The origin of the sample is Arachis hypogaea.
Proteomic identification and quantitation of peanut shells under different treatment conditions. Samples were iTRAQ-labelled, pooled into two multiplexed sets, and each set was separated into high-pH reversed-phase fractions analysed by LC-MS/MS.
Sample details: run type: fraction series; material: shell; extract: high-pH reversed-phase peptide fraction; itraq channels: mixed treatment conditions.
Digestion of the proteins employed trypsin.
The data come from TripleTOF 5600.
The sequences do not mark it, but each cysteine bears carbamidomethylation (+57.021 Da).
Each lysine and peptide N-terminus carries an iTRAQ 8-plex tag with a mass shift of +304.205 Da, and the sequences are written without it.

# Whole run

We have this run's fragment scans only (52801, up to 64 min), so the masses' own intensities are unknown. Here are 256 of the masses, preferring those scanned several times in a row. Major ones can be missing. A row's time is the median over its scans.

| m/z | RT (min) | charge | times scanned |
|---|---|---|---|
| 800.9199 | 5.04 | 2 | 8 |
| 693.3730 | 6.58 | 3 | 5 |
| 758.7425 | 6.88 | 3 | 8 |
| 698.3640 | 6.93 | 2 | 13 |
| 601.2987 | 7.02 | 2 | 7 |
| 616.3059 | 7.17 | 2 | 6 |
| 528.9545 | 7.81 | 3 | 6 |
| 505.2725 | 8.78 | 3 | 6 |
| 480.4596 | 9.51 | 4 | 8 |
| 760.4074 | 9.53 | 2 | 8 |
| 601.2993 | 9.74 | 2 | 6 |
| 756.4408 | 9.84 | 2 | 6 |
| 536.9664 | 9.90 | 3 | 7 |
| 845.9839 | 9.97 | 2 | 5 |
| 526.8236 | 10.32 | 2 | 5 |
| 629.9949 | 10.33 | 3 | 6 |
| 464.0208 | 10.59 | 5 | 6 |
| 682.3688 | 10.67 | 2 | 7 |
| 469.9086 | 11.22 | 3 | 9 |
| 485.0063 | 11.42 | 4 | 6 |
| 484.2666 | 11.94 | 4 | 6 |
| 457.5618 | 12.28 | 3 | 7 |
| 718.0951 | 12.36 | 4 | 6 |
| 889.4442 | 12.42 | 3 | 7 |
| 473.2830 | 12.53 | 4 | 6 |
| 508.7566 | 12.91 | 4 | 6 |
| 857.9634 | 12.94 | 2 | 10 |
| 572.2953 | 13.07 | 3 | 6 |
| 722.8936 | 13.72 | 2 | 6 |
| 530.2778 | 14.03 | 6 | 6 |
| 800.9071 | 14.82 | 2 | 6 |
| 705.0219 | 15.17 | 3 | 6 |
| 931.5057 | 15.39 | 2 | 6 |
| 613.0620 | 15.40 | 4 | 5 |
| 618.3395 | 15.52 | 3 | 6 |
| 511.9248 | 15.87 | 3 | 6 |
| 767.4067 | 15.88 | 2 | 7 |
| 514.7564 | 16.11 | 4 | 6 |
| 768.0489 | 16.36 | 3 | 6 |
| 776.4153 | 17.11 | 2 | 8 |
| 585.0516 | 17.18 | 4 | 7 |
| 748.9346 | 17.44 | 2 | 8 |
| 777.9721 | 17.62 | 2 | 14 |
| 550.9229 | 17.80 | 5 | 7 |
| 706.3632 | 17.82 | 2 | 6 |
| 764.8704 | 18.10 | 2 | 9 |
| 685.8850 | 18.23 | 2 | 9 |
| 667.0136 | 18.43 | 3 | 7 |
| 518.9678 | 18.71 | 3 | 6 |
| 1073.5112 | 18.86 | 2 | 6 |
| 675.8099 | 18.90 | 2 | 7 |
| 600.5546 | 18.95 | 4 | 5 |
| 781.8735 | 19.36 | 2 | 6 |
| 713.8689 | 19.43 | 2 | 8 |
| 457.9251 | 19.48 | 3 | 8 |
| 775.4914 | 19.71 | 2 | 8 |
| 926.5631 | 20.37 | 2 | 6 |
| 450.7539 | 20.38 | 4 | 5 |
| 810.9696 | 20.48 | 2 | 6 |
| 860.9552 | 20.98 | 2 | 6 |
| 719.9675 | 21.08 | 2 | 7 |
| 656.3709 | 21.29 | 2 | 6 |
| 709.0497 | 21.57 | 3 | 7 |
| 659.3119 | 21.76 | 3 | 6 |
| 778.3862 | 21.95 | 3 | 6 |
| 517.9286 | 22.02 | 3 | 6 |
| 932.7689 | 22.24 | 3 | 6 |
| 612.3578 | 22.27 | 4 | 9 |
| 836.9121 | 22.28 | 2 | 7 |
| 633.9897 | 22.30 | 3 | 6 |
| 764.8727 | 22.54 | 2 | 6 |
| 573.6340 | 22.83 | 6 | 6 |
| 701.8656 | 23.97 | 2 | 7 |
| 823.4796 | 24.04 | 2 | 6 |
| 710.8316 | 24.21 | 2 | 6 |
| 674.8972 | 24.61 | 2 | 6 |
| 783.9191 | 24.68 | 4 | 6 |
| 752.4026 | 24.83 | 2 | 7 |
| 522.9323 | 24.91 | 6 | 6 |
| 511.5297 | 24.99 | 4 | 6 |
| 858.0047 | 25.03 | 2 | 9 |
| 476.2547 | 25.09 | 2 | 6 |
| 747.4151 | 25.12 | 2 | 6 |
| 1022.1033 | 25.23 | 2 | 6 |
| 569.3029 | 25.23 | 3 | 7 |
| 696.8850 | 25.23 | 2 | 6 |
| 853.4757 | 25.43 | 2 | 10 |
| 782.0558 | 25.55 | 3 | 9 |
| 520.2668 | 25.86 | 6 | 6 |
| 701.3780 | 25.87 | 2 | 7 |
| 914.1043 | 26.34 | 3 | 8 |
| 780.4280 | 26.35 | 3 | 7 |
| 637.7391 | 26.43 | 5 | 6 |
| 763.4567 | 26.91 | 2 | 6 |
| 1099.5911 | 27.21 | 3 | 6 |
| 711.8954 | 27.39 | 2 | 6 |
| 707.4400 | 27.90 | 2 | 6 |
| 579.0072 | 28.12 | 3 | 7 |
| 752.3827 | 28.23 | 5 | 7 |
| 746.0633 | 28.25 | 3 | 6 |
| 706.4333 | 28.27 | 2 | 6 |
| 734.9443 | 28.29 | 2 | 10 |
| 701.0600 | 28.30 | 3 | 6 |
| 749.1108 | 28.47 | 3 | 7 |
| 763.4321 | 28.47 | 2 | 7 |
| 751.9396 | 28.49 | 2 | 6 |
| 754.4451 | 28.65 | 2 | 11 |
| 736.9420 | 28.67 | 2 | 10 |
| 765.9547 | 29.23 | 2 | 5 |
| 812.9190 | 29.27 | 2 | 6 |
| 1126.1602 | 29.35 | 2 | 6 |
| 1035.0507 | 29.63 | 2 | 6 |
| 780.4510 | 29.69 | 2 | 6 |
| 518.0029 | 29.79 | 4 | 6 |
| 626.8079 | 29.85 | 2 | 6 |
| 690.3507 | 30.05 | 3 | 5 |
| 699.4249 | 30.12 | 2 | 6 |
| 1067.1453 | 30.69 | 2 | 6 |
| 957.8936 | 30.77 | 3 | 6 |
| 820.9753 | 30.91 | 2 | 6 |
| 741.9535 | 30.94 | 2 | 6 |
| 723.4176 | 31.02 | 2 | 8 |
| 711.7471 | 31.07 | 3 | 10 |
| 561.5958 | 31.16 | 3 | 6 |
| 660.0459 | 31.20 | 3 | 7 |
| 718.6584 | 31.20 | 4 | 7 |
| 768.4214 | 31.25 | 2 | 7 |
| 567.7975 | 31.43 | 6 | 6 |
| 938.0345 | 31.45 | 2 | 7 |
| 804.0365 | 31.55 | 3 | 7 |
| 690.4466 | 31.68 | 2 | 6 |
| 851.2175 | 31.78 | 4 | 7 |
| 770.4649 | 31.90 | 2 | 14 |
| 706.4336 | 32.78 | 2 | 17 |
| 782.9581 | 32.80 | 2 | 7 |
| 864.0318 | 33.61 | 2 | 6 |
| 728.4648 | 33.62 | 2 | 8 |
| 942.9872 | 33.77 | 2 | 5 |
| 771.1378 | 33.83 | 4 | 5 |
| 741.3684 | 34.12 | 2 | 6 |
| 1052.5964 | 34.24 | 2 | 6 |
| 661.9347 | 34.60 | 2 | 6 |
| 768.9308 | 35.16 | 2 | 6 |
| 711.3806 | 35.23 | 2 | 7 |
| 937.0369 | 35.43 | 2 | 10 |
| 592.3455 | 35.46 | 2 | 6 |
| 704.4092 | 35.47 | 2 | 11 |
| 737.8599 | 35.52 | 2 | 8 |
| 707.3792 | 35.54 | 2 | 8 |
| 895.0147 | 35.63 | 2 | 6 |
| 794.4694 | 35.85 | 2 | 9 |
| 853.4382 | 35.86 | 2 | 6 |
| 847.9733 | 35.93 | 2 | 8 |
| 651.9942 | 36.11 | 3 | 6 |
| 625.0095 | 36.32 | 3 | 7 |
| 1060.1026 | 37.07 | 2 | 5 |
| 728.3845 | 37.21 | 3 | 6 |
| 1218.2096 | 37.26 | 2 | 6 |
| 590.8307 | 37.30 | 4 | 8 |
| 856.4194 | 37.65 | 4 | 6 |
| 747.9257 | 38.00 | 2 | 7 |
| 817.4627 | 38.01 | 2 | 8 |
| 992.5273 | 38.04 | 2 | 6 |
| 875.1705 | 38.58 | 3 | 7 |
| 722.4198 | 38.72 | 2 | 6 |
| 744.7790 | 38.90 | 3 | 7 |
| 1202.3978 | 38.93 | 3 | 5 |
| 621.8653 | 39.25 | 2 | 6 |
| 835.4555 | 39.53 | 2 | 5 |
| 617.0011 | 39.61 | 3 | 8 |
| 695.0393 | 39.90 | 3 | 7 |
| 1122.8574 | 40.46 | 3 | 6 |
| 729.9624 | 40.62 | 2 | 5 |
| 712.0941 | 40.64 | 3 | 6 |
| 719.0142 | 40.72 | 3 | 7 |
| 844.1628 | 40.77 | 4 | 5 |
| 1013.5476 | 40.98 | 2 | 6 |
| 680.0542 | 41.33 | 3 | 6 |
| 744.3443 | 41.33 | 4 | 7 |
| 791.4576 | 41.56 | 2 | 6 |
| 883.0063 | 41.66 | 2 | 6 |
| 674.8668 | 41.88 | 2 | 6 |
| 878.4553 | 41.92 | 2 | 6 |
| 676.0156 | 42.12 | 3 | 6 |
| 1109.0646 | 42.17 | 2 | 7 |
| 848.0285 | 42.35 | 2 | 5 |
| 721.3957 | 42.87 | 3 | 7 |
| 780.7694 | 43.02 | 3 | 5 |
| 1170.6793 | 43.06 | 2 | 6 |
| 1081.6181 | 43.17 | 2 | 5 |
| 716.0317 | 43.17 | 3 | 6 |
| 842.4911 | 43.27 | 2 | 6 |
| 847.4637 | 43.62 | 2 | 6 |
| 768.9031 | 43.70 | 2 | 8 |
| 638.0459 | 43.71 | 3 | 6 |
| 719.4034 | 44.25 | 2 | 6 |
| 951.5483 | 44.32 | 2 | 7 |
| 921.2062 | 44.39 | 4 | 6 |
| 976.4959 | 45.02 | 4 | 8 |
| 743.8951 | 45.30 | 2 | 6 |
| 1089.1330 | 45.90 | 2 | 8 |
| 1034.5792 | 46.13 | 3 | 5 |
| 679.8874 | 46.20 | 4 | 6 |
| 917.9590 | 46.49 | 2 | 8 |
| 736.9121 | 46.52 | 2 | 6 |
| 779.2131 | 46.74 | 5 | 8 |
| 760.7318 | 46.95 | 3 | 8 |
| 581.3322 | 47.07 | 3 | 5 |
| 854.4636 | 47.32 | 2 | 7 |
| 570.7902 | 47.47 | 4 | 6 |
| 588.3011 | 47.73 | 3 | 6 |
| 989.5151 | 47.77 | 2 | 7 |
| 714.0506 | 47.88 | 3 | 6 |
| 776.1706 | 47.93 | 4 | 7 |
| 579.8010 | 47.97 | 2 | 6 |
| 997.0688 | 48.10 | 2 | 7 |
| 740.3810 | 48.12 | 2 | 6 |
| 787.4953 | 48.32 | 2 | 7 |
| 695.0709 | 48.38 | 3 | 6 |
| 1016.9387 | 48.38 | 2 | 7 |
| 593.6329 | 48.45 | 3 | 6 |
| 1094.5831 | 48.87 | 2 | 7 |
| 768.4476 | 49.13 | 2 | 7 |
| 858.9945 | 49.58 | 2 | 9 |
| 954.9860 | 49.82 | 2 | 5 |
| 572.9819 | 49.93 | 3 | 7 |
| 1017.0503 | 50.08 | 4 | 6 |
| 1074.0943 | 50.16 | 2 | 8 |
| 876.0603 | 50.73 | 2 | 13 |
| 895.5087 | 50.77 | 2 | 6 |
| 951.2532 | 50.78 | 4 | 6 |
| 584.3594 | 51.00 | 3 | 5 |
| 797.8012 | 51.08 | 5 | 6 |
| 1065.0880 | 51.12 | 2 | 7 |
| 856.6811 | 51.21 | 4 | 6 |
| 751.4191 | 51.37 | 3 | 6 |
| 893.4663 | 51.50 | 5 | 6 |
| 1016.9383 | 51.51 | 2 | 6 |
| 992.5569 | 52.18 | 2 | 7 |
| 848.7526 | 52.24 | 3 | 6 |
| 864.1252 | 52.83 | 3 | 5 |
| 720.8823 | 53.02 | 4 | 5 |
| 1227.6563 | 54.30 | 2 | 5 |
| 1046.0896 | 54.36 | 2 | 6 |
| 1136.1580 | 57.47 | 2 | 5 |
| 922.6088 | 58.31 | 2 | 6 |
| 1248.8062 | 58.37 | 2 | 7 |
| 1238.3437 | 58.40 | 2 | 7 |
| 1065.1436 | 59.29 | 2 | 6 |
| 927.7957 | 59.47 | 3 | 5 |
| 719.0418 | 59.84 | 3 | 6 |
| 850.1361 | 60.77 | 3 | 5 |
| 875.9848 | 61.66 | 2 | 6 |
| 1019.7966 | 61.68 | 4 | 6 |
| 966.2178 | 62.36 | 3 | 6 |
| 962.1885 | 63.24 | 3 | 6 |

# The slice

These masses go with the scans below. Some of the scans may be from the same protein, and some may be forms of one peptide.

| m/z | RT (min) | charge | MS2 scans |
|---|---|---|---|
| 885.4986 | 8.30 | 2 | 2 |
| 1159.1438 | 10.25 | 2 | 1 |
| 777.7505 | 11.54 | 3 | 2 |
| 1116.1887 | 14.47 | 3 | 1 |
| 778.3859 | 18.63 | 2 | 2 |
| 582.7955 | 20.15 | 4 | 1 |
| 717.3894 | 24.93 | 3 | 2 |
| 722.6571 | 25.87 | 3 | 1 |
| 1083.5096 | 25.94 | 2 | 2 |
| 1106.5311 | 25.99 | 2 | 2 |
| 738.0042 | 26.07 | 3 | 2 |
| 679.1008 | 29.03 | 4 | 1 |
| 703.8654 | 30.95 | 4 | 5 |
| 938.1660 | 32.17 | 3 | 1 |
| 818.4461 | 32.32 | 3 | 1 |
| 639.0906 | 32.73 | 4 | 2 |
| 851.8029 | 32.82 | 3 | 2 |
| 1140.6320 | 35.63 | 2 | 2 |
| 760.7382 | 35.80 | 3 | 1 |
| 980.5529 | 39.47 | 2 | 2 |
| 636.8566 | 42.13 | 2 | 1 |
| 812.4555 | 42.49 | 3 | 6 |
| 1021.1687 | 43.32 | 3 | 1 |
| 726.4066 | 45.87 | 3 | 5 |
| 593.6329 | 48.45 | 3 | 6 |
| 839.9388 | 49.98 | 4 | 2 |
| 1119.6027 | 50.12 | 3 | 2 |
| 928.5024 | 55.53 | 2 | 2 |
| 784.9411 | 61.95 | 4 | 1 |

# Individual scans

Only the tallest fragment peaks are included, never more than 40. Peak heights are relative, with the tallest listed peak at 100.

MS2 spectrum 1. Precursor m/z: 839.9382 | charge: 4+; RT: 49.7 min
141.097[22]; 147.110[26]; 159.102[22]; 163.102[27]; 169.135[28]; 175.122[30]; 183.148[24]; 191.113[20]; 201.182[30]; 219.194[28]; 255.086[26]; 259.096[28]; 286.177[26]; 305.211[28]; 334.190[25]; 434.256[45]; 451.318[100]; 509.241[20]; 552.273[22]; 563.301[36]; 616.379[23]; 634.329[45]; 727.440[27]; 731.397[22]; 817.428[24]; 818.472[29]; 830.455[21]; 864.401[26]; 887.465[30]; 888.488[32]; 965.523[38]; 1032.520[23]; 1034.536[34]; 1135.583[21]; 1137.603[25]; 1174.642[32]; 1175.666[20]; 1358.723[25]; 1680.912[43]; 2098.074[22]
Top hit: EEAPVGFTPPELDPNTPSPIFGGSTGGLLR (0.90)
Protein: Photosystem I reaction center subunit II, chloroplastic (Ahy_B09g095808, A0A444XGJ6)
What each peak is:
- y1, 175.122
- cleaved tag, 305.211
- b1, 434.256
- b2, 563.301
- y6, 616.379
- b3, 634.329
- b4, 731.397
- b5, 830.455
- b6, 887.465
- b7, 1034.536
- b8, 1135.583
- y12, 1174.642
- y14, 1358.723

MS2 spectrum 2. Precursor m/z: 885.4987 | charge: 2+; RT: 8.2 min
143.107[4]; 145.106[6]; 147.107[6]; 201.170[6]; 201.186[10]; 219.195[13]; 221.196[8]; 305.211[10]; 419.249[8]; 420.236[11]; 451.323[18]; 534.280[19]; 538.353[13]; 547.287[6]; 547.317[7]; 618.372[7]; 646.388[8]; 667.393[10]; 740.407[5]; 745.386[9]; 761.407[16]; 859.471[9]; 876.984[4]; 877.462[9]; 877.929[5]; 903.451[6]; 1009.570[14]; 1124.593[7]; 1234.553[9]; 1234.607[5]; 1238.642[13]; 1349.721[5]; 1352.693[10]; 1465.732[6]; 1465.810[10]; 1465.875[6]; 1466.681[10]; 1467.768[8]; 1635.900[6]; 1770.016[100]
Top hit: NAGVN(deam)GSVVSEK (0.98)
Protein: RuBisCO large subunit-binding protein subunit beta (Ahy_A07g036958, A0A445CHG7)
What each peak is:
- cleaved tag, 305.211
- b1, 419.249
- y1, 451.323
- b3, 547.317
- b4, 646.388
- y3, 667.393
- b5, 761.407
- precursor-NH3++, 876.984
- y7, 1009.570
- y8, 1124.593

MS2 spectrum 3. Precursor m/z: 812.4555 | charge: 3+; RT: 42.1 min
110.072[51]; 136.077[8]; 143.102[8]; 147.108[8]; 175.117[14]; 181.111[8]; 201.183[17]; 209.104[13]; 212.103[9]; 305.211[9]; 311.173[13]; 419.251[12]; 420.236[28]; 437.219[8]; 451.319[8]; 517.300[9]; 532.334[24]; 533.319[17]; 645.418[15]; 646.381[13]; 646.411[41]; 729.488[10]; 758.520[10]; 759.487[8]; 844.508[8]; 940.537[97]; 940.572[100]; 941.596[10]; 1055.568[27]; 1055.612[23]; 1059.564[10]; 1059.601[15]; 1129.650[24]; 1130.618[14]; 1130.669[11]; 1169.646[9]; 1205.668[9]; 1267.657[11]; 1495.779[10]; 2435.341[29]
Top hit: N(deam)LILQGDAHIDPNVLQLTR (0.98)
Protein: Legume lectin domain-containing protein (Ahy_A09g041451, A0A445BCT0)
What each peak is:
- immonium H, 110.072
- y1, 175.117
- cleaved tag, 305.211
- b1, 420.236
- y4, 517.300
- b2, 533.319
- b3, 646.411
- b4, 759.487
- y8, 940.572
- y9, 1055.568
- b7, 1059.601
- b8, 1130.618
- b9, 1267.657
- b11, 1495.779
- precursor, 2435.341

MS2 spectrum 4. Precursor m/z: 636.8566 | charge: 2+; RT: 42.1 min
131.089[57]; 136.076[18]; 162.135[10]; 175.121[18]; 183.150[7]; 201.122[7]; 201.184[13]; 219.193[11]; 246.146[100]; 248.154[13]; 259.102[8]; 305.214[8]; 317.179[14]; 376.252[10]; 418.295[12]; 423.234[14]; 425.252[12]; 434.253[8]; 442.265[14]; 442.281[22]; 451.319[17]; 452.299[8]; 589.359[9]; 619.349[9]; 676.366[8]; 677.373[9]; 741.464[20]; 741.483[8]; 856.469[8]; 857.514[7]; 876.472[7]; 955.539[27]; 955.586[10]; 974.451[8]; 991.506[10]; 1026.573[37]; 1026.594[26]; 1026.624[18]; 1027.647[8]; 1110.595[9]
Top hit: not identified

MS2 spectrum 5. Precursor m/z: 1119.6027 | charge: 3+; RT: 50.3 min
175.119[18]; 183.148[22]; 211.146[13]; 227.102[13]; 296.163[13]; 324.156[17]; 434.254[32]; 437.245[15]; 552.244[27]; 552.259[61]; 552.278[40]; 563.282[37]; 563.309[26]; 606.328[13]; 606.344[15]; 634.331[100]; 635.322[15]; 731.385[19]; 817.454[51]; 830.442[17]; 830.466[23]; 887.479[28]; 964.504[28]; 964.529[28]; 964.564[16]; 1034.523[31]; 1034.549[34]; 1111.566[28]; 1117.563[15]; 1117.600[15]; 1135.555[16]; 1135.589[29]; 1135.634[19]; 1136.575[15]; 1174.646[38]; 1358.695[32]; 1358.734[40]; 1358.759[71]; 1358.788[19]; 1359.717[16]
The same neutral mass as scan 1, in a different charge state. Shared peaks include that scan's b4, b5, b6, b7, b8, y1, y12 and y14.
Top hit: EEAPVGFTPPELDPNTPSPIFGGSTGGLLR (0.90)
Protein: Photosystem I reaction center subunit II, chloroplastic (Ahy_B09g095808, A0A444XGJ6)
What each peak is:
- y1, 175.119
- int(PI-CO), 183.148
- int(PI), 211.146
- int(PE), 227.102
- int(PPE), 324.156
- b1, 434.254
- b2, 563.309
- a3, 606.344
- b3, 634.331
- b4, 731.385
- y9, 817.454
- b5, 830.466
- b6, 887.479
- y10, 964.529
- b7, 1034.549
- y22++, 1111.566
- b8-H2O, 1117.600
- b8, 1135.589
- y12, 1174.646
- y14, 1358.734

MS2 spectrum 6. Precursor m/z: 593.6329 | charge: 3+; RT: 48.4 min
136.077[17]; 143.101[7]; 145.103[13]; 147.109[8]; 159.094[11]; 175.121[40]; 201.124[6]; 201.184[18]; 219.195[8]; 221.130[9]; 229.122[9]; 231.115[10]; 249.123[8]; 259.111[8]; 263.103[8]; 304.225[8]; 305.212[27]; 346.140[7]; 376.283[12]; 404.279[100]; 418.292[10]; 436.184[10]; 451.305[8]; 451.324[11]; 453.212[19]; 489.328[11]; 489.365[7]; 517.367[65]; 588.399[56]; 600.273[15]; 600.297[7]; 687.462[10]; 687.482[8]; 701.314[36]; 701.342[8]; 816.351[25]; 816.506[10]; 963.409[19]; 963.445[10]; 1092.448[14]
Top hit: VIAVEFDTFYDR (0.99)
Protein: a variant or close relative of Legume lectin domain-containing protein (Ahy_A09g041451, A0A445BCT0)
What each peak is:
- immonium Y, 136.077
- y1, 175.121
- int(TF), 249.123
- int(FD), 263.103
- cleaved tag, 305.212
- a1, 376.283
- b1, 404.279
- y3-NH3, 436.184
- y3, 453.212
- a2, 489.365
- b2, 517.367
- b3, 588.399
- y4, 600.273
- b4, 687.462
- y5, 701.314
- y6, 816.351
- b5, 816.506
- y7, 963.409
- y8, 1092.448

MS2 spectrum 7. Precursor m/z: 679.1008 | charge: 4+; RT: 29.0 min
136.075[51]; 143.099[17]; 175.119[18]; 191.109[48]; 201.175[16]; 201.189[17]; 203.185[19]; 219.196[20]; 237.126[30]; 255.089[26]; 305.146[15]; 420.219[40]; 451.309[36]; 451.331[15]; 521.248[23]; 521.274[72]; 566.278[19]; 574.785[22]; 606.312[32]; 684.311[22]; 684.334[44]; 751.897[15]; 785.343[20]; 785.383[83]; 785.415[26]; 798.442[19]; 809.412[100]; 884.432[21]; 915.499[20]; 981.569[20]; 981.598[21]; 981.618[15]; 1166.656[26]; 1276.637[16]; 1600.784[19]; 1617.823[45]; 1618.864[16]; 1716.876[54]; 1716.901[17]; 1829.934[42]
Top hit: WDRRDDQILN(deam)VLVTYTASSR (0.98)
Protein: Legume lectin domain-containing protein (Ahy_A09g041451, A0A445BCT0)
What each peak is:
- immonium Y, 136.075
- y1, 175.119
- y4, 420.219
- y5, 521.274
- b6-NH3++, 566.278
- b6++, 574.785
- b2, 606.312
- y6, 684.334
- b9++, 751.897
- y7, 785.383
- b10++, 809.412
- y8, 884.432
- b12++, 915.499
- b7, 1276.637
- b10-NH3, 1600.784
- b10, 1617.823
- b11, 1716.901

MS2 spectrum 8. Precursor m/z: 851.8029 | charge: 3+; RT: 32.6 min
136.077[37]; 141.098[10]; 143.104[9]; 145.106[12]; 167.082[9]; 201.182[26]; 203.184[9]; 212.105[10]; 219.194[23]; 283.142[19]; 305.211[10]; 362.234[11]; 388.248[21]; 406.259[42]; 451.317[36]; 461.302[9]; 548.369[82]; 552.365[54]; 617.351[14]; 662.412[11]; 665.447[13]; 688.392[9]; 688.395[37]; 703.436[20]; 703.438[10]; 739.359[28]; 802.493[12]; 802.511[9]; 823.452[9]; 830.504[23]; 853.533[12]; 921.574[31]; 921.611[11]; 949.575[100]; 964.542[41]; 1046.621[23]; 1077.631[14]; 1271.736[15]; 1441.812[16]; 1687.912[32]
Top hit: TPNAYILQQFENPANPK (0.99)
Protein: Cysteine synthase (Ahy_A09g044323, A0A445BK32)
What each peak is:
- immonium Y, 136.077
- int(PNA), 283.142
- cleaved tag, 305.211
- b1, 406.259
- y1, 451.317
- y2, 548.369
- b3, 617.351
- y3, 662.412
- b4, 688.392
- y5, 830.504
- b6, 964.542
- b7, 1077.631
Probable second peptide in the scan: RLEVFPPQSTLDPSIYGDQTSTITK, 4+, precursor 851.22. Ions: y2 552.365, y3 665.447, b3 703.438, b4 802.511, y5 853.533, b5 949.575, b6 1046.621, b8 1271.736

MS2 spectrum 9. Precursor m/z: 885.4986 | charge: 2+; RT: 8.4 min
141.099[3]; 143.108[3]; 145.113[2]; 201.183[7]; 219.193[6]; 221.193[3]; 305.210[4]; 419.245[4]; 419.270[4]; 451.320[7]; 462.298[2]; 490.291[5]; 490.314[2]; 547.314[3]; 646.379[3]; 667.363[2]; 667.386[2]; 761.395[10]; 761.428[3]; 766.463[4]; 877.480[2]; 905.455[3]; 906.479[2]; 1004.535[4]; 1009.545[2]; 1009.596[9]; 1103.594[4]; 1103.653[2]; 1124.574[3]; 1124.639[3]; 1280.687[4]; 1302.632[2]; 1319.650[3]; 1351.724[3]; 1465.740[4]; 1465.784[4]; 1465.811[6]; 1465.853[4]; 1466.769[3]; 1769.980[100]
Same precursor as scan 2 and at about the same time. The peaks in common include that scan's b1, b3, b4, b5, y1 and y3.
Top hit: NAGVN(deam)GSVVSEK (0.98)
Protein: RuBisCO large subunit-binding protein subunit beta (Ahy_A07g036958, A0A445CHG7)
What each peak is:
- cleaved tag, 305.210
- b1, 419.245
- y1, 451.320
- a2, 462.298
- b2, 490.291
- b3, 547.314
- b4, 646.379
- y11-H2O++, 667.363
- y3, 667.386
- b5, 761.395
- y4, 766.463
- b7, 905.455
- b8, 1004.535
- y7, 1009.596
- b9, 1103.594
- y10, 1280.687
- b11-NH3, 1302.632
- b11, 1319.650
- y11, 1351.724
- precursor, 1769.980

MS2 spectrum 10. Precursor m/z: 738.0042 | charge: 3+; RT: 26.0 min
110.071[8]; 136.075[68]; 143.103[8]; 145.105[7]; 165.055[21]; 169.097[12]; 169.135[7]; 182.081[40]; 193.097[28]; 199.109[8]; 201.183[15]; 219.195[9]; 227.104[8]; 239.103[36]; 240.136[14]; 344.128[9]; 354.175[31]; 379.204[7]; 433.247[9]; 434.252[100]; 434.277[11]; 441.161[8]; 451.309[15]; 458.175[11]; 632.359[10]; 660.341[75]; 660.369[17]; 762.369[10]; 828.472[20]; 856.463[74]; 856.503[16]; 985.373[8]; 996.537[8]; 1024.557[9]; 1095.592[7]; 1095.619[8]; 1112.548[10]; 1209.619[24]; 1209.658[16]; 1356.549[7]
Top hit: EPEPVPAANPMDNSGYGY (0.90)
Protein: RuBisCO large subunit-binding protein subunit beta (Ahy_A07g036958, A0A445CHG7)
What each peak is:
- immonium Y, 136.075
- int(PA), 169.097
- y1, 182.081
- int(PE), 227.104
- y2, 239.103
- int(PMD), 344.128
- int(PAAN), 354.175
- b1, 434.252
- a3, 632.359
- b3, 660.341
- a5, 828.472
- b5, 856.463
- y9-H2O, 985.373
- b7, 1024.557
- b8, 1095.592
- b9, 1209.658
- y13, 1356.549

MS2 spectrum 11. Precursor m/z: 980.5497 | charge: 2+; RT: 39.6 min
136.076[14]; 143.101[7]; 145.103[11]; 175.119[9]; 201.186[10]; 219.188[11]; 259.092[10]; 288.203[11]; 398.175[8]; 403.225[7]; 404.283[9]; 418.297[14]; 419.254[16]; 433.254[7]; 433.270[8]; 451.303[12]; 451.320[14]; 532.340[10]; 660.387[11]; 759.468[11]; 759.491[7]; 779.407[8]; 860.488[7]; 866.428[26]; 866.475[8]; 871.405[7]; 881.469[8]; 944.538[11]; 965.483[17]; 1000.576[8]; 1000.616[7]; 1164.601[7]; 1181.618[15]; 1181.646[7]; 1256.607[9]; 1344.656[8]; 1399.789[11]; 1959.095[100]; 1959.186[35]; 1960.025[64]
Top hit: QFLGMNDLWVK isolated at M+1 (0.20); else LAREREGILNASGGGR (0.15)
Protein: threonine synthase (Ahy_B08g094345, A0A444Y8N8), if the peptide is right
What each peak is (top candidate):
- b1, 433.270
- y1, 451.320
- b5, 881.469
- precursor, 1959.095

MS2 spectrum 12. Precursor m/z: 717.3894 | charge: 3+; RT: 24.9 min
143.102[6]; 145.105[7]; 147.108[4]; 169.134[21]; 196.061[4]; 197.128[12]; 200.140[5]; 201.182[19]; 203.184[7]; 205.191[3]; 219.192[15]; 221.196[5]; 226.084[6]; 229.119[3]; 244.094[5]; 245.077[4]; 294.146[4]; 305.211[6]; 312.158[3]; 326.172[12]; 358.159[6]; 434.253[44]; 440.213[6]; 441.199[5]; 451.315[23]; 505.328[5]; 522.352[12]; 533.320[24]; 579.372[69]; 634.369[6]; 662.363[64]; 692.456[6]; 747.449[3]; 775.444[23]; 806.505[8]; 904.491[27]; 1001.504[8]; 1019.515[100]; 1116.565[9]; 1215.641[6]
Top hit: EVELEDPVENIGAK (0.99)
Protein: RuBisCO large subunit-binding protein subunit beta (Ahy_A07g036958, A0A445CHG7)
What each peak is:
- int(PV-CO), 169.134
- int(PV), 197.128
- int(VE), 229.119
- int(EN), 244.094
- int(ED), 245.077
- cleaved tag, 305.211
- int(PVE), 326.172
- int(LED), 358.159
- b1, 434.253
- int(PVEN), 440.213
- int(EDPV), 441.199
- y1, 451.315
- a2, 505.328
- y2, 522.352
- b2, 533.320
- y3, 579.372
- a3, 634.369
- b3, 662.363
- y4, 692.456
- a4, 747.449
- b4, 775.444
- y5, 806.505
- b5, 904.491
- b6-H2O, 1001.504
- b6, 1019.515
- b7, 1116.565
- b8, 1215.641

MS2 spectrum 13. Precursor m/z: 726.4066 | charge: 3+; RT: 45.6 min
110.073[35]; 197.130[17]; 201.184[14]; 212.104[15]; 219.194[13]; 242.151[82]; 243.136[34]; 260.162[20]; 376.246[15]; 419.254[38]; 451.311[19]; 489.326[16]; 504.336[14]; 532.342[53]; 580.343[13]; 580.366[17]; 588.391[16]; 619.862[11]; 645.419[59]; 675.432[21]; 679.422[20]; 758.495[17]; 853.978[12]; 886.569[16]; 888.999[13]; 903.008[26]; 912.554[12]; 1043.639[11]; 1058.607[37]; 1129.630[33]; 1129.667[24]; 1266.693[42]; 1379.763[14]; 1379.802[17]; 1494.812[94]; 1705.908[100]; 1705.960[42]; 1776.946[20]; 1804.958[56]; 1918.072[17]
Top hit: NLILQGDAHIDPNVLQL (0.99)
Protein: Legume lectin domain-containing protein (Ahy_A09g041451, A0A445BCT0)
What each peak is:
- immonium H, 110.073
- int(PN), 212.104
- y2-H2O, 242.151
- y2-NH3, 243.136
- y2, 260.162
- b1, 419.254
- a2, 504.336
- b2, 532.342
- b3, 645.419
- b4, 758.495
- b5, 886.569
- b14++, 903.008
- b7, 1058.607
- b8, 1129.667
- b9, 1266.693
- b10, 1379.802
- b11, 1494.812
- b13, 1705.908
- b14, 1804.958
- b15, 1918.072

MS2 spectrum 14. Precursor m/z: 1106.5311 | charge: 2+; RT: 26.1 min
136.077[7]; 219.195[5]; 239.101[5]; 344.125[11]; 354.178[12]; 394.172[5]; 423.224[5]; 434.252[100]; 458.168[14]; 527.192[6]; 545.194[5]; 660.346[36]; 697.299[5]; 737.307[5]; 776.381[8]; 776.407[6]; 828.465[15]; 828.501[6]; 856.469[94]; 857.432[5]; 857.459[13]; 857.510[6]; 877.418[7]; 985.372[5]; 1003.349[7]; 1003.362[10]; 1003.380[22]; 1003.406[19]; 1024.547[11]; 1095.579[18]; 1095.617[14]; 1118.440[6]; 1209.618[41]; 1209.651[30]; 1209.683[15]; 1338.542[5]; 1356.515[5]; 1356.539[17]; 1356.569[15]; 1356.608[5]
Same neutral mass as scan 10, at another charge and at about the same time. Shared peaks include scan 10's b1, b3, b5, b7, b9, y2 and y13.
Top hit: EPEPVPAANPMDNSGYGY (0.90)
Protein: RuBisCO large subunit-binding protein subunit beta (Ahy_A07g036958, A0A445CHG7)
What each peak is:
- immonium Y, 136.077
- y2, 239.101
- int(PMD), 344.125
- b1, 434.252
- int(NPMD), 458.168
- b3, 660.346
- a5, 828.465
- b5, 856.469
- y9-H2O, 985.372
- y9, 1003.380
- b7, 1024.547
- b8, 1095.617
- b9, 1209.651
- y13-H2O, 1338.542
- y13, 1356.539

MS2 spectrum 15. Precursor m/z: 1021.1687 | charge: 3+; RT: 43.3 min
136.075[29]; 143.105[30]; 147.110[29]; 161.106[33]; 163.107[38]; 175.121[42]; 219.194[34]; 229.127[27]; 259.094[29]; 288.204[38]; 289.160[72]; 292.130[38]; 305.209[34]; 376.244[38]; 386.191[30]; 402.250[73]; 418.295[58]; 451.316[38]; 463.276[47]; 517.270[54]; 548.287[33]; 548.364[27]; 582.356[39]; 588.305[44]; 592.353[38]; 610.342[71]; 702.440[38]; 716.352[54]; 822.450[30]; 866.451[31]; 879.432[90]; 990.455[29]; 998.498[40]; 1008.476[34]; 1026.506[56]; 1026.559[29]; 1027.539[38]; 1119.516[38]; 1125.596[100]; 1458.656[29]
Top hit: ASFPDGFVFGTSSSAYQYEGAADIGGR (0.90)
Protein: Beta-glucosidase (Ahy_B05g074352, A0A444YYM1)
What each peak is:
- immonium Y, 136.075
- y1, 175.121
- y3, 289.160
- int(YQ), 292.130
- cleaved tag, 305.209
- b1, 376.244
- y4, 402.250
- b2, 463.276
- y5, 517.270
- a3, 582.356
- y6, 588.305
- b3, 610.342
- y8, 716.352
- b6, 879.432
- y10-H2O, 990.455
- y10, 1008.476
- b7, 1026.506
- y11-NH3, 1119.516
- b8, 1125.596

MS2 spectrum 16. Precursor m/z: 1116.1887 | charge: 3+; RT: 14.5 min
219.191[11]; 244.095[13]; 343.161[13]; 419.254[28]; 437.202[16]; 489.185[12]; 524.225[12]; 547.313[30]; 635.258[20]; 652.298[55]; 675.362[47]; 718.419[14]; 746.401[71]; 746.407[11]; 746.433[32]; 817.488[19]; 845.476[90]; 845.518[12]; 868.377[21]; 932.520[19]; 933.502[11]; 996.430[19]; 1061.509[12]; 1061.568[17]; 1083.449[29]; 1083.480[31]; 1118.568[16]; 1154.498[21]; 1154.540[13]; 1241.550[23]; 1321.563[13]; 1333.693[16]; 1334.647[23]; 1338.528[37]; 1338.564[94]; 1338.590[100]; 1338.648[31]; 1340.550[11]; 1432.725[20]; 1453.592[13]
Top hit: NQQAVSEGSQVSMQDDPSASQTDQSMMR (0.99)
Protein: DUF7725 domain-containing protein (Ahy_B10g103801, A0A444X467)
What each peak is:
- int(PSAS), 343.161
- b1, 419.254
- y3, 437.202
- y4, 524.225
- b2, 547.313
- y5-NH3, 635.258
- y5, 652.298
- b3, 675.362
- a4, 718.419
- b4, 746.407
- b5, 845.476
- y7, 868.377
- b6, 932.520
- y8, 996.430
- b7, 1061.568
- y9, 1083.449
- b8, 1118.568
- y10, 1154.498
- y11, 1241.550
- y12-NH3, 1321.563
- y12, 1338.590
- b11, 1432.725
- y13, 1453.592

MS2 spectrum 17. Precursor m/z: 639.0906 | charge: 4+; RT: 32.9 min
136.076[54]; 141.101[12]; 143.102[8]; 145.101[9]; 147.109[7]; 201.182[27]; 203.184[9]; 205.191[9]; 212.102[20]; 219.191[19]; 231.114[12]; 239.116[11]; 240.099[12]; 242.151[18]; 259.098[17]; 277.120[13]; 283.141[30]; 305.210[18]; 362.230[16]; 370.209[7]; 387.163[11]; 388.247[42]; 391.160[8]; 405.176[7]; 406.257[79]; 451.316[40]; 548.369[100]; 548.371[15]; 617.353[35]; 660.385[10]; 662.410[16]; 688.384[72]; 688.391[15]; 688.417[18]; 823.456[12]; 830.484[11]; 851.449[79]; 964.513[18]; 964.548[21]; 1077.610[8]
Same neutral mass as scan 8, in a different charge state and at about the same time. The peaks in common include that scan's b1, b3, b4, b6, b7, y1, y2 and y3.
Top hit: TPNAYILQQFENPANPK (0.99)
Protein: Cysteine synthase (Ahy_A09g044323, A0A445BK32)
What each peak is:
- immonium Y, 136.076
- int(PNA), 283.141
- cleaved tag, 305.210
- int(LQQ), 370.209
- int(QFE-H2O), 387.163
- int(FEN), 391.160
- int(QFE), 405.176
- b1, 406.257
- y1, 451.316
- y2, 548.371
- b3, 617.353
- y3, 662.410
- b4, 688.391
- a5, 823.456
- b5, 851.449
- b6, 964.548
- b7, 1077.610

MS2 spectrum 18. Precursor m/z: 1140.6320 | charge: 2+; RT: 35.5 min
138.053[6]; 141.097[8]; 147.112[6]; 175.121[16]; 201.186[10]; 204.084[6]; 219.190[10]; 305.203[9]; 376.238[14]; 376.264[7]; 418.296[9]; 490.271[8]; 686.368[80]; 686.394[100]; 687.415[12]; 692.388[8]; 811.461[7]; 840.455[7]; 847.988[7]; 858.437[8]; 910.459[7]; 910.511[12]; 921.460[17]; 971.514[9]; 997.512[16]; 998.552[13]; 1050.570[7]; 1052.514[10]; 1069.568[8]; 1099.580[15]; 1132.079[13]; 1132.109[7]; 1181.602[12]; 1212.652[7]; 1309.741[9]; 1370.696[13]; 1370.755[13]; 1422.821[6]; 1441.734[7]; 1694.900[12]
Top hit: ANTTFASAIQIGDPVSIDR (0.99)
Protein: threonine synthase (Ahy_B08g094345, A0A444Y8N8)
What each peak is:
- y1, 175.121
- y4, 490.271
- y6, 686.394
- b4, 692.388
- y8, 858.437
- b6, 910.511
- y9, 971.514
- b7, 997.512
- b8-H2O, 1050.570
- y10, 1099.580
- precursor-NH3++, 1132.109
- y11, 1212.652
- y13, 1370.755
- b11, 1422.821

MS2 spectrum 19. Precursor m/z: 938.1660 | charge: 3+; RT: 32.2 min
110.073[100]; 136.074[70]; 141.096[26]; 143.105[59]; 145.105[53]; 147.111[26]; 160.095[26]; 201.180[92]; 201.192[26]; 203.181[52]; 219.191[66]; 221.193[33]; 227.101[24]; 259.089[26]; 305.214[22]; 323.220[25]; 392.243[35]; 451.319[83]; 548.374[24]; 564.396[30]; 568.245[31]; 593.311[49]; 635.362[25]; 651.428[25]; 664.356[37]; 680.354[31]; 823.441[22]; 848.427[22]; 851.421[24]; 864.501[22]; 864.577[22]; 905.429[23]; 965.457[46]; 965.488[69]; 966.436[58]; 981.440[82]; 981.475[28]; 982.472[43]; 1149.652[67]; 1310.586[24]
Top hit: SSNAWDPSYTHIGIDVNSIK (0.90)
Protein: a variant or close relative of Legume lectin domain-containing protein (Ahy_A09g041451, A0A445BCT0)
What each peak is:
- immonium H, 110.073
- immonium Y, 136.074
- b1, 392.243
- y1, 451.319
- y2, 564.396
- b3, 593.311
- y3, 651.428
- b4, 664.356
- b6, 965.457
- b15-NH3++, 966.436
- y8, 1149.652

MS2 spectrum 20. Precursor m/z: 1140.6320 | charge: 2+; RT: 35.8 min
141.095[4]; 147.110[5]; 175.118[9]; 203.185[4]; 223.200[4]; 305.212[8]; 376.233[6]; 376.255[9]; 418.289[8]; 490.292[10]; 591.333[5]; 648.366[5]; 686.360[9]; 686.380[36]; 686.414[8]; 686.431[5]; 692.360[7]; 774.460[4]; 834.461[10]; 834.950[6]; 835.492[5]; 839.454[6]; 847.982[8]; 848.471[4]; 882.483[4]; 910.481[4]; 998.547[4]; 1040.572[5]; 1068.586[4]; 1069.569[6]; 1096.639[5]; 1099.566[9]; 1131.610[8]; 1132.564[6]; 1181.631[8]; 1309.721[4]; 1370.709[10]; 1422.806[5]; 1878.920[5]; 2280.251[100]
Same precursor as scan 18 and at about the same time. Shared peaks include that scan's b11, y1, y6 and y10.
Top hit: ANTTFASAIQIGDPVSIDR (0.99)
Protein: threonine synthase (Ahy_B08g094345, A0A444Y8N8)
What each peak is:
- y1, 175.118
- cleaved tag, 305.212
- b1, 376.255
- b2, 490.292
- b3, 591.333
- y6, 686.380
- b5, 839.454
- b6, 910.481
- y10, 1099.566
- precursor-H2O++, 1131.610
- b9, 1181.631
- b10, 1309.721
- y13, 1370.709
- b11, 1422.806

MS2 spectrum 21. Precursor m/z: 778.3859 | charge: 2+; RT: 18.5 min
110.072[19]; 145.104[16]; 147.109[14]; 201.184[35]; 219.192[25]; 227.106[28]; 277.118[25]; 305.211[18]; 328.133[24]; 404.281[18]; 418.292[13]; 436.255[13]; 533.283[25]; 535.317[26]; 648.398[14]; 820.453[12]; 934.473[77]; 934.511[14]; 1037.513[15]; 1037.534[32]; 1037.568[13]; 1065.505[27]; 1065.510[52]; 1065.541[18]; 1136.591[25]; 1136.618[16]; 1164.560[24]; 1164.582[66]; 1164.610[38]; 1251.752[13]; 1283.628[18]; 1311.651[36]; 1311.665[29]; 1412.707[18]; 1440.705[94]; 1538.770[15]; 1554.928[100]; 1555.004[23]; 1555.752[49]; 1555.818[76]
Top hit: RETENMVFEP (0.99)
Protein: Cysteine synthase (Ahy_A09g044323, A0A445BK32)
What each peak is:
- y2-H2O, 227.106
- cleaved tag, 305.211
- b4, 820.453
- b5, 934.473
- a6, 1037.534
- b6, 1065.541
- b7, 1164.610
- b8, 1311.665
- b9, 1440.705

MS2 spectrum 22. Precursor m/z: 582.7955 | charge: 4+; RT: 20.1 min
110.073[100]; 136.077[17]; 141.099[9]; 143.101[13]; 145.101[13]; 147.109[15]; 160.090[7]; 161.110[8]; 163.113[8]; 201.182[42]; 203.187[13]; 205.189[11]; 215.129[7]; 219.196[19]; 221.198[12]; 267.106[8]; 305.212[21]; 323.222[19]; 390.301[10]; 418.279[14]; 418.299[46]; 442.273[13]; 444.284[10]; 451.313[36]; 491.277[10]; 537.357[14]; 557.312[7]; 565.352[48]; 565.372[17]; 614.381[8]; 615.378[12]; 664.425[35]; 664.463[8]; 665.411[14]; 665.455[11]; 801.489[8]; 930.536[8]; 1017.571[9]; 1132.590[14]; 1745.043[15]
Top hit: RPMLQSDINAGHFDGLPR (0.75)
Protein: Uncharacterized protein (Ahy_B05g075770, A0A444Z200), if the peptide is right
What each peak is:
- immonium H, 110.073
- y4, 442.273
- y5, 557.312
- b5, 930.536
- b6, 1017.571
- b7, 1132.590

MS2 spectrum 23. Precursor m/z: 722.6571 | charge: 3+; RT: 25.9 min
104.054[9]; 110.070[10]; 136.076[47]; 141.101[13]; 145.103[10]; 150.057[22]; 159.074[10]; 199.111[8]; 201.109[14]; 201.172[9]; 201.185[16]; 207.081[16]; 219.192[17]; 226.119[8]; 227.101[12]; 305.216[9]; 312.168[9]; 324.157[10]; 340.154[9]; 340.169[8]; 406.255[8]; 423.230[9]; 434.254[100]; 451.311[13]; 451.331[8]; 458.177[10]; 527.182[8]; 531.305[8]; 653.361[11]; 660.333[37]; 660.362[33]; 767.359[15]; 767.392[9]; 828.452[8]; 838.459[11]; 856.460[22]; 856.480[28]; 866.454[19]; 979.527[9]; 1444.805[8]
Top hit: EPEPVPAGNPMDNSGYGM (0.90)
Protein: a variant or close relative of RuBisCO large subunit-binding protein subunit beta (Ahy_A07g036958, A0A445CHG7)
What each peak is:
- immonium M, 104.054
- immonium Y, 136.076
- y1, 150.057
- y2, 207.081
- int(PAG), 226.119
- int(PE), 227.101
- cleaved tag, 305.216
- int(PEP), 324.157
- a1, 406.255
- b1, 434.254
- b2, 531.305
- b3, 660.362
- b5-H2O, 838.459
- b5, 856.480

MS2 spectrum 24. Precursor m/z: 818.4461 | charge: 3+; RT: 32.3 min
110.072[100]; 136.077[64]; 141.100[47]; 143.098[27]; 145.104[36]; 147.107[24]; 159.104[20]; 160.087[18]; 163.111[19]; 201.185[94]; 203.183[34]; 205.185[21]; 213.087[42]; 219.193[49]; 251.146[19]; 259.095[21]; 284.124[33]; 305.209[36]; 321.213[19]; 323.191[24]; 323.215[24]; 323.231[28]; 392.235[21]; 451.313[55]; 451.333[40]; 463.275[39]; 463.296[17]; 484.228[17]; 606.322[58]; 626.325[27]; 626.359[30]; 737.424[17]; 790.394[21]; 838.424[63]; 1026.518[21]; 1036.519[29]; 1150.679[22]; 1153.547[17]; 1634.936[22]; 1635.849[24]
Top hit: WDPSYTHIGIDVNSIK (0.50)
Protein: Legume lectin domain-containing protein (Ahy_A09g041451, A0A445BCT0), if the peptide is right
What each peak is:
- immonium H, 110.072
- immonium Y, 136.077
- y1, 451.313
- a1, 463.296
- b2, 606.322
- b4, 790.394
- b6-H2O, 1036.519

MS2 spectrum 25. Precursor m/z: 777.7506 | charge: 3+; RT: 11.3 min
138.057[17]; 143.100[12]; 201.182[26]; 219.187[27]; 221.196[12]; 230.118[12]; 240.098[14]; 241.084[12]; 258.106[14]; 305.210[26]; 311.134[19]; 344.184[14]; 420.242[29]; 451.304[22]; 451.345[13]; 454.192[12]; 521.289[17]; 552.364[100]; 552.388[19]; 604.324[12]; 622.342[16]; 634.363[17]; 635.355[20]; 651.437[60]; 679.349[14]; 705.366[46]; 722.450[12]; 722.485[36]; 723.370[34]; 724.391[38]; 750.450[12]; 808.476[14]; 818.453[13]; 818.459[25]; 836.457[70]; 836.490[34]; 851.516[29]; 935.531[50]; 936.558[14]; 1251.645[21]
Top hit: DTTTIVGDGSTQEAVTK (0.99)
Protein: RuBisCO large subunit-binding protein subunit beta (Ahy_A07g036958, A0A445CHG7)
What each peak is:
- b1, 420.242
- b2, 521.289
- y2, 552.364
- b3-H2O, 604.324
- b3, 622.342
- y3, 651.437
- b4-H2O, 705.366
- y4, 722.485
- b4, 723.370
- a5, 808.476
- b5-H2O, 818.459
- b5, 836.457
- y5, 851.516
- b6, 935.531
- b10, 1251.645

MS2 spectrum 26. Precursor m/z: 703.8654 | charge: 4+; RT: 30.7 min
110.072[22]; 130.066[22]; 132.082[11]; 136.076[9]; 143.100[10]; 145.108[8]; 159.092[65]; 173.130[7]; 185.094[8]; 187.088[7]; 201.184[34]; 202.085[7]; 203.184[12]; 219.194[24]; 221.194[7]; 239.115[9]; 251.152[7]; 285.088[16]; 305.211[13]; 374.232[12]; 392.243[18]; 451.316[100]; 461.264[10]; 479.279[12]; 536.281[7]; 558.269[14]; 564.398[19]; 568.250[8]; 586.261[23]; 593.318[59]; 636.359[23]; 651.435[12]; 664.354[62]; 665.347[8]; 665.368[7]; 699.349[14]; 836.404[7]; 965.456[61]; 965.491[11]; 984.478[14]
The same neutral mass as scan 19, at another charge. Recurring here: that scan's b1, b3, b4, b6, y1, y2 and y3.
Top hit: SSNAWDPSYTHIGIDVNSIK (0.90)
Protein: a variant or close relative of Legume lectin domain-containing protein (Ahy_A09g041451, A0A445BCT0)
What each peak is:
- immonium H, 110.072
- immonium Y, 136.076
- immonium W, 159.092
- int(TH), 239.115
- cleaved tag, 305.211
- y4-H2O++, 374.232
- b1, 392.243
- y1, 451.316
- b2-H2O, 461.264
- b2, 479.279
- y2, 564.398
- int(PSYTH), 586.261
- b3, 593.318
- a4, 636.359
- y3, 651.435
- b4, 664.354
- b6, 965.456

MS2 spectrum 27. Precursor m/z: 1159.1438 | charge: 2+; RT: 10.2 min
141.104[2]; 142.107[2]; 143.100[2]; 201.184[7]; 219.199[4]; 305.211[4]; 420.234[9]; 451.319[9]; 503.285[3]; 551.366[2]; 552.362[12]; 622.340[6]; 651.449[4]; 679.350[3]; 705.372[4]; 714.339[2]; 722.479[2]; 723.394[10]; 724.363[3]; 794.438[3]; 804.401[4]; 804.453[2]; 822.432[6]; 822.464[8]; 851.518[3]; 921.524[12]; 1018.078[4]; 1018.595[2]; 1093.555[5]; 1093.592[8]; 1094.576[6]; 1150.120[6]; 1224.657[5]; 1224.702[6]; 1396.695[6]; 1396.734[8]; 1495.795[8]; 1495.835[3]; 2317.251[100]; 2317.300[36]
Top hit: DTTTVVGDGSTQEAVTK (0.99)
Protein: a variant or close relative of RuBisCO large subunit-binding protein subunit beta (Ahy_A07g036958, A0A445CHG7)
What each peak is:
- b1, 420.234
- y1, 451.319
- b2-H2O, 503.285
- y2, 552.362
- b3, 622.340
- y3, 651.449
- b4-H2O, 705.372
- y4, 722.479
- b4, 723.394
- b5-H2O, 804.453
- b5, 822.464
- y5, 851.518
- b6, 921.524
- b8, 1093.555
- precursor-H2O++, 1150.120
- y9, 1224.657
- y11, 1396.734
- y12, 1495.795
- precursor, 2317.251

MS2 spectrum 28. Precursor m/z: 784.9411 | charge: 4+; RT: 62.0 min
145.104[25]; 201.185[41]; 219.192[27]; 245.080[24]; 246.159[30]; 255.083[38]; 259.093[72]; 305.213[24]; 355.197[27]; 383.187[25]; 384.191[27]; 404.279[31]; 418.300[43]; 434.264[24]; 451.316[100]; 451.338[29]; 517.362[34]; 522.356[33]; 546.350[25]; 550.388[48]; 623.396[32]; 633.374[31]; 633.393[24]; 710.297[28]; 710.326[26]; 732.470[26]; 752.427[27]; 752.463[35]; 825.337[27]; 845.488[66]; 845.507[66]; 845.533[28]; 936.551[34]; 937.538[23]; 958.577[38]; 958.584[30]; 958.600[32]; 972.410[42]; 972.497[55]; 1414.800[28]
Top hit: VLDVNLLDEVIQISSEEAIETAK (0.90)
Protein: Cysteine synthase (Ahy_A09g044323, A0A445BK32)
What each peak is:
- cleaved tag, 305.213
- b1, 404.279
- y1, 451.316
- b2, 517.362
- y2, 522.356
- y3, 623.396
- b5, 845.507
- y6, 936.551
- b6, 958.584
- b10, 1414.800

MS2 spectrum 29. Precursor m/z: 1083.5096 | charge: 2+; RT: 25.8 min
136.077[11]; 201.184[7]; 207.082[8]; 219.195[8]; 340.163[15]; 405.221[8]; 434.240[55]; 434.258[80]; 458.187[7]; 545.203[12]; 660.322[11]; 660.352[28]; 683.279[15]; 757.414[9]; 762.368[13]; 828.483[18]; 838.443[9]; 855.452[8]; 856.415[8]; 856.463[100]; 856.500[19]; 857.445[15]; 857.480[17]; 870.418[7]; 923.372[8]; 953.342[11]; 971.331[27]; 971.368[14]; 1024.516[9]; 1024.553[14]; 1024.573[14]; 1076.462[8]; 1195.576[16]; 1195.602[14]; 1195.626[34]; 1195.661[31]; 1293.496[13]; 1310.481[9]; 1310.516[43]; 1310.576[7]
The same neutral mass as scan 23, in a different charge state and at about the same time. The peaks in common include that scan's b1, b3, b5 and y2.
Top hit: EPEPVPAGNPMDNSGYGM (0.90)
Protein: a variant or close relative of RuBisCO large subunit-binding protein subunit beta (Ahy_A07g036958, A0A445CHG7)
What each peak is:
- immonium Y, 136.077
- y2, 207.082
- int(PAGN), 340.163
- b1, 434.258
- int(PMDNS), 545.203
- b3, 660.352
- b4, 757.414
- a5, 828.483
- b5, 856.463
- y9-H2O, 953.342
- y9, 971.368
- b7, 1024.553
- b9, 1195.626
- y13-NH3, 1293.496
- y13, 1310.516

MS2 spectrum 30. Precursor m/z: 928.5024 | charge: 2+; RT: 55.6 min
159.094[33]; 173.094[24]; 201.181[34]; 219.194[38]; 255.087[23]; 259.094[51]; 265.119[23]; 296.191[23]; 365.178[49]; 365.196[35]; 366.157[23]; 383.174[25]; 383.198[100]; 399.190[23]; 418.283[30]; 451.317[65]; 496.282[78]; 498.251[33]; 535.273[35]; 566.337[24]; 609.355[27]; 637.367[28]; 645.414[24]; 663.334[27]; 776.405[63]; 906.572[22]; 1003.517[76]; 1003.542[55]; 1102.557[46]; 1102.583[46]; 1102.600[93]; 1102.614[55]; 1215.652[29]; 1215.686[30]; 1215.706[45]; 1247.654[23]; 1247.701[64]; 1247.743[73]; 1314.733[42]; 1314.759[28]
Top hit: DDQILNVLVTYTAS (0.99)
Protein: Legume lectin domain-containing protein (Ahy_A09g041451, A0A445BCT0)
What each peak is:
- b2, 535.273
- b3, 663.334
- b4, 776.405
- b6, 1003.542
- b7, 1102.600
- b8, 1215.686
- b9, 1314.759

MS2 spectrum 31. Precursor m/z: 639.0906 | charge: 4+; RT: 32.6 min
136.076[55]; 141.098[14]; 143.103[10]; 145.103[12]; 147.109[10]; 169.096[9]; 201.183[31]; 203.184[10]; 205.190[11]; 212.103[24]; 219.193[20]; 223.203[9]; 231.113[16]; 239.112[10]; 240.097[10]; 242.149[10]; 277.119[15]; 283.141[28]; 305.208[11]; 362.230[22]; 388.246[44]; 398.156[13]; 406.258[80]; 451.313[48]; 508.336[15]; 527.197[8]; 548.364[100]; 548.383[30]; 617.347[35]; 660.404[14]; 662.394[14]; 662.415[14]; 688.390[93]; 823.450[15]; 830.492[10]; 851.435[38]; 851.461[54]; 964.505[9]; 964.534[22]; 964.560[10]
The same precursor as scan 17 and at about the same time. Shared peaks include that scan's b1, b3, b4, b5, b6, y1, y2 and y3.
Top hit: TPNAYILQQFENPANPK (0.99)
Protein: Cysteine synthase (Ahy_A09g044323, A0A445BK32)
What each peak is:
- immonium Y, 136.076
- int(PA), 169.096
- int(PN), 212.103
- int(LQ), 242.149
- cleaved tag, 305.208
- b1, 406.258
- y1, 451.313
- y2, 548.364
- b3, 617.347
- y3, 662.415
- b4, 688.390
- a5, 823.450
- y5, 830.492
- b5, 851.461
- b6, 964.534

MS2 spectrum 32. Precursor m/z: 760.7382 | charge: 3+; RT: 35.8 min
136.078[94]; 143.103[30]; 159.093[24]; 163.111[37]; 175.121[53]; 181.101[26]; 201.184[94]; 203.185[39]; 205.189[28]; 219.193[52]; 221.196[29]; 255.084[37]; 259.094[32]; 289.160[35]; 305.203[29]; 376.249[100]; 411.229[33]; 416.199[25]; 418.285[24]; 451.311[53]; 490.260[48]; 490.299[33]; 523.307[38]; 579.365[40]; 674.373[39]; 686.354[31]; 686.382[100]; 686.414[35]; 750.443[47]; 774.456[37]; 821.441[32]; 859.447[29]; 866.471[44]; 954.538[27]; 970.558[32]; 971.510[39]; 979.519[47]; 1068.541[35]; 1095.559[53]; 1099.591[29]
Same neutral mass as scan 18, at another charge and at about the same time. Shared peaks include that scan's y1, y4, y6, y9 and y10.
Top hit: ANTTFASAIQIGDPVSIDR (0.90)
Protein: threonine synthase (Ahy_B08g094345, A0A444Y8N8)
What each peak is:
- y1, 175.121
- b1, 376.249
- y4, 490.260
- b2, 490.299
- b4-H2O, 674.373
- y6, 686.382
- b5-H2O, 821.441
- y9, 971.510
- b7-H2O, 979.519
- y10, 1099.591

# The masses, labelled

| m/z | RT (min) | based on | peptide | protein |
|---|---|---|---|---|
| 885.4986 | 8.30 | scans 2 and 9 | NAGVN(deam)GSVVSEK | RuBisCO large subunit-binding protein subunit beta (A0A445CHG7) |
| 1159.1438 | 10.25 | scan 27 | DTTTVVGDGSTQEAVTK | a variant or close relative of RuBisCO large subunit-binding protein subunit beta (A0A445CHG7) |
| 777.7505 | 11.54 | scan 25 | DTTTIVGDGSTQEAVTK | RuBisCO large subunit-binding protein subunit beta (A0A445CHG7) |
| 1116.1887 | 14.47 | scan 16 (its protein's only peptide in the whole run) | NQQAVSEGSQVSMQDDPSASQTDQSMMR | DUF7725 domain-containing protein (A0A444X467) (rests on one peptide) |
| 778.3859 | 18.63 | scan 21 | RETENMVFEP | Cysteine synthase (A0A445BK32) |
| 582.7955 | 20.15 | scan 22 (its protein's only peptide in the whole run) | RPMLQSDINAGHFDGLPR (uncertain) | Uncharacterized protein (A0A444Z200), if the peptide is right (rests on one peptide) |
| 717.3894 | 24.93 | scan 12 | EVELEDPVENIGAK | RuBisCO large subunit-binding protein subunit beta (A0A445CHG7) |
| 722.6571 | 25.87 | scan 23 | EPEPVPAGNPMDNSGYGM | a variant or close relative of RuBisCO large subunit-binding protein subunit beta (A0A445CHG7) |
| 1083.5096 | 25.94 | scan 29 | EPEPVPAGNPMDNSGYGM | a variant or close relative of RuBisCO large subunit-binding protein subunit beta (A0A445CHG7) |
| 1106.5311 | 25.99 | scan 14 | EPEPVPAANPMDNSGYGY | RuBisCO large subunit-binding protein subunit beta (A0A445CHG7) |
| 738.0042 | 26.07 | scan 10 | EPEPVPAANPMDNSGYGY | RuBisCO large subunit-binding protein subunit beta (A0A445CHG7) |
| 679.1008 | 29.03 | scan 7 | WDRRDDQILN(deam)VLVTYTASSR | Legume lectin domain-containing protein (A0A445BCT0) |
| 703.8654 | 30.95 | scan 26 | SSNAWDPSYTHIGIDVNSIK | a variant or close relative of Legume lectin domain-containing protein (A0A445BCT0) |
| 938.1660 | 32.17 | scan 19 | SSNAWDPSYTHIGIDVNSIK | a variant or close relative of Legume lectin domain-containing protein (A0A445BCT0) |
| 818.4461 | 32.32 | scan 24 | WDPSYTHIGIDVNSIK (uncertain) | Legume lectin domain-containing protein (A0A445BCT0), if the peptide is right |
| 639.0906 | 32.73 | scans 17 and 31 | TPNAYILQQFENPANPK | Cysteine synthase (A0A445BK32) |
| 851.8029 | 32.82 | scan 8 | TPNAYILQQFENPANPK | Cysteine synthase (A0A445BK32) |
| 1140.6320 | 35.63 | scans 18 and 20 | ANTTFASAIQIGDPVSIDR | threonine synthase (A0A444Y8N8) |
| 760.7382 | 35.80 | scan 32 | ANTTFASAIQIGDPVSIDR | threonine synthase (A0A444Y8N8) |
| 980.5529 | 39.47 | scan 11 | QFLGMNDLWVK isolated at M+1 (only a guess) | threonine synthase (A0A444Y8N8), if the peptide is right |
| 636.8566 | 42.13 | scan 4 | not assigned | - |
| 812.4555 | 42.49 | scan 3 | N(deam)LILQGDAHIDPNVLQLTR | Legume lectin domain-containing protein (A0A445BCT0) |
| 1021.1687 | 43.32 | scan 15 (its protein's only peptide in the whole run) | ASFPDGFVFGTSSSAYQYEGAADIGGR | Beta-glucosidase (A0A444YYM1) (rests on one peptide) |
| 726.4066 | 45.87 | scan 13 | NLILQGDAHIDPNVLQL | Legume lectin domain-containing protein (A0A445BCT0) |
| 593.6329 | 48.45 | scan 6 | VIAVEFDTFYDR | a variant or close relative of Legume lectin domain-containing protein (A0A445BCT0) |
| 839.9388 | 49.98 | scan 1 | EEAPVGFTPPELDPNTPSPIFGGSTGGLLR | Photosystem I reaction center subunit II, chloroplastic (A0A444XGJ6) |
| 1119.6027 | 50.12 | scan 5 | EEAPVGFTPPELDPNTPSPIFGGSTGGLLR | Photosystem I reaction center subunit II, chloroplastic (A0A444XGJ6) |
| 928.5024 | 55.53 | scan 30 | DDQILNVLVTYTAS | Legume lectin domain-containing protein (A0A445BCT0) |
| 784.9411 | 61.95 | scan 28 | VLDVNLLDEVIQISSEEAIETAK | Cysteine synthase (A0A445BK32) |

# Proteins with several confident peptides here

- Scans 2, 9, 10, 12, 14, 23, 25, 27 and 29: 6 peptides of RuBisCO large subunit-binding protein subunit beta (Ahy_A07g036958, A0A445CHG7) or of its close relatives.
- Scans 3, 6, 7, 13, 19, 26 and 30: 6 peptides of Legume lectin domain-containing protein (Ahy_A09g041451, A0A445BCT0) or of its close relatives. Scan 24 may belong here too.
- Scans 8, 17, 21, 28 and 31: 3 peptides of Cysteine synthase (Ahy_A09g044323, A0A445BK32). These scans cover residues 142-158, 237-259 and 316-325 of its 325 residues.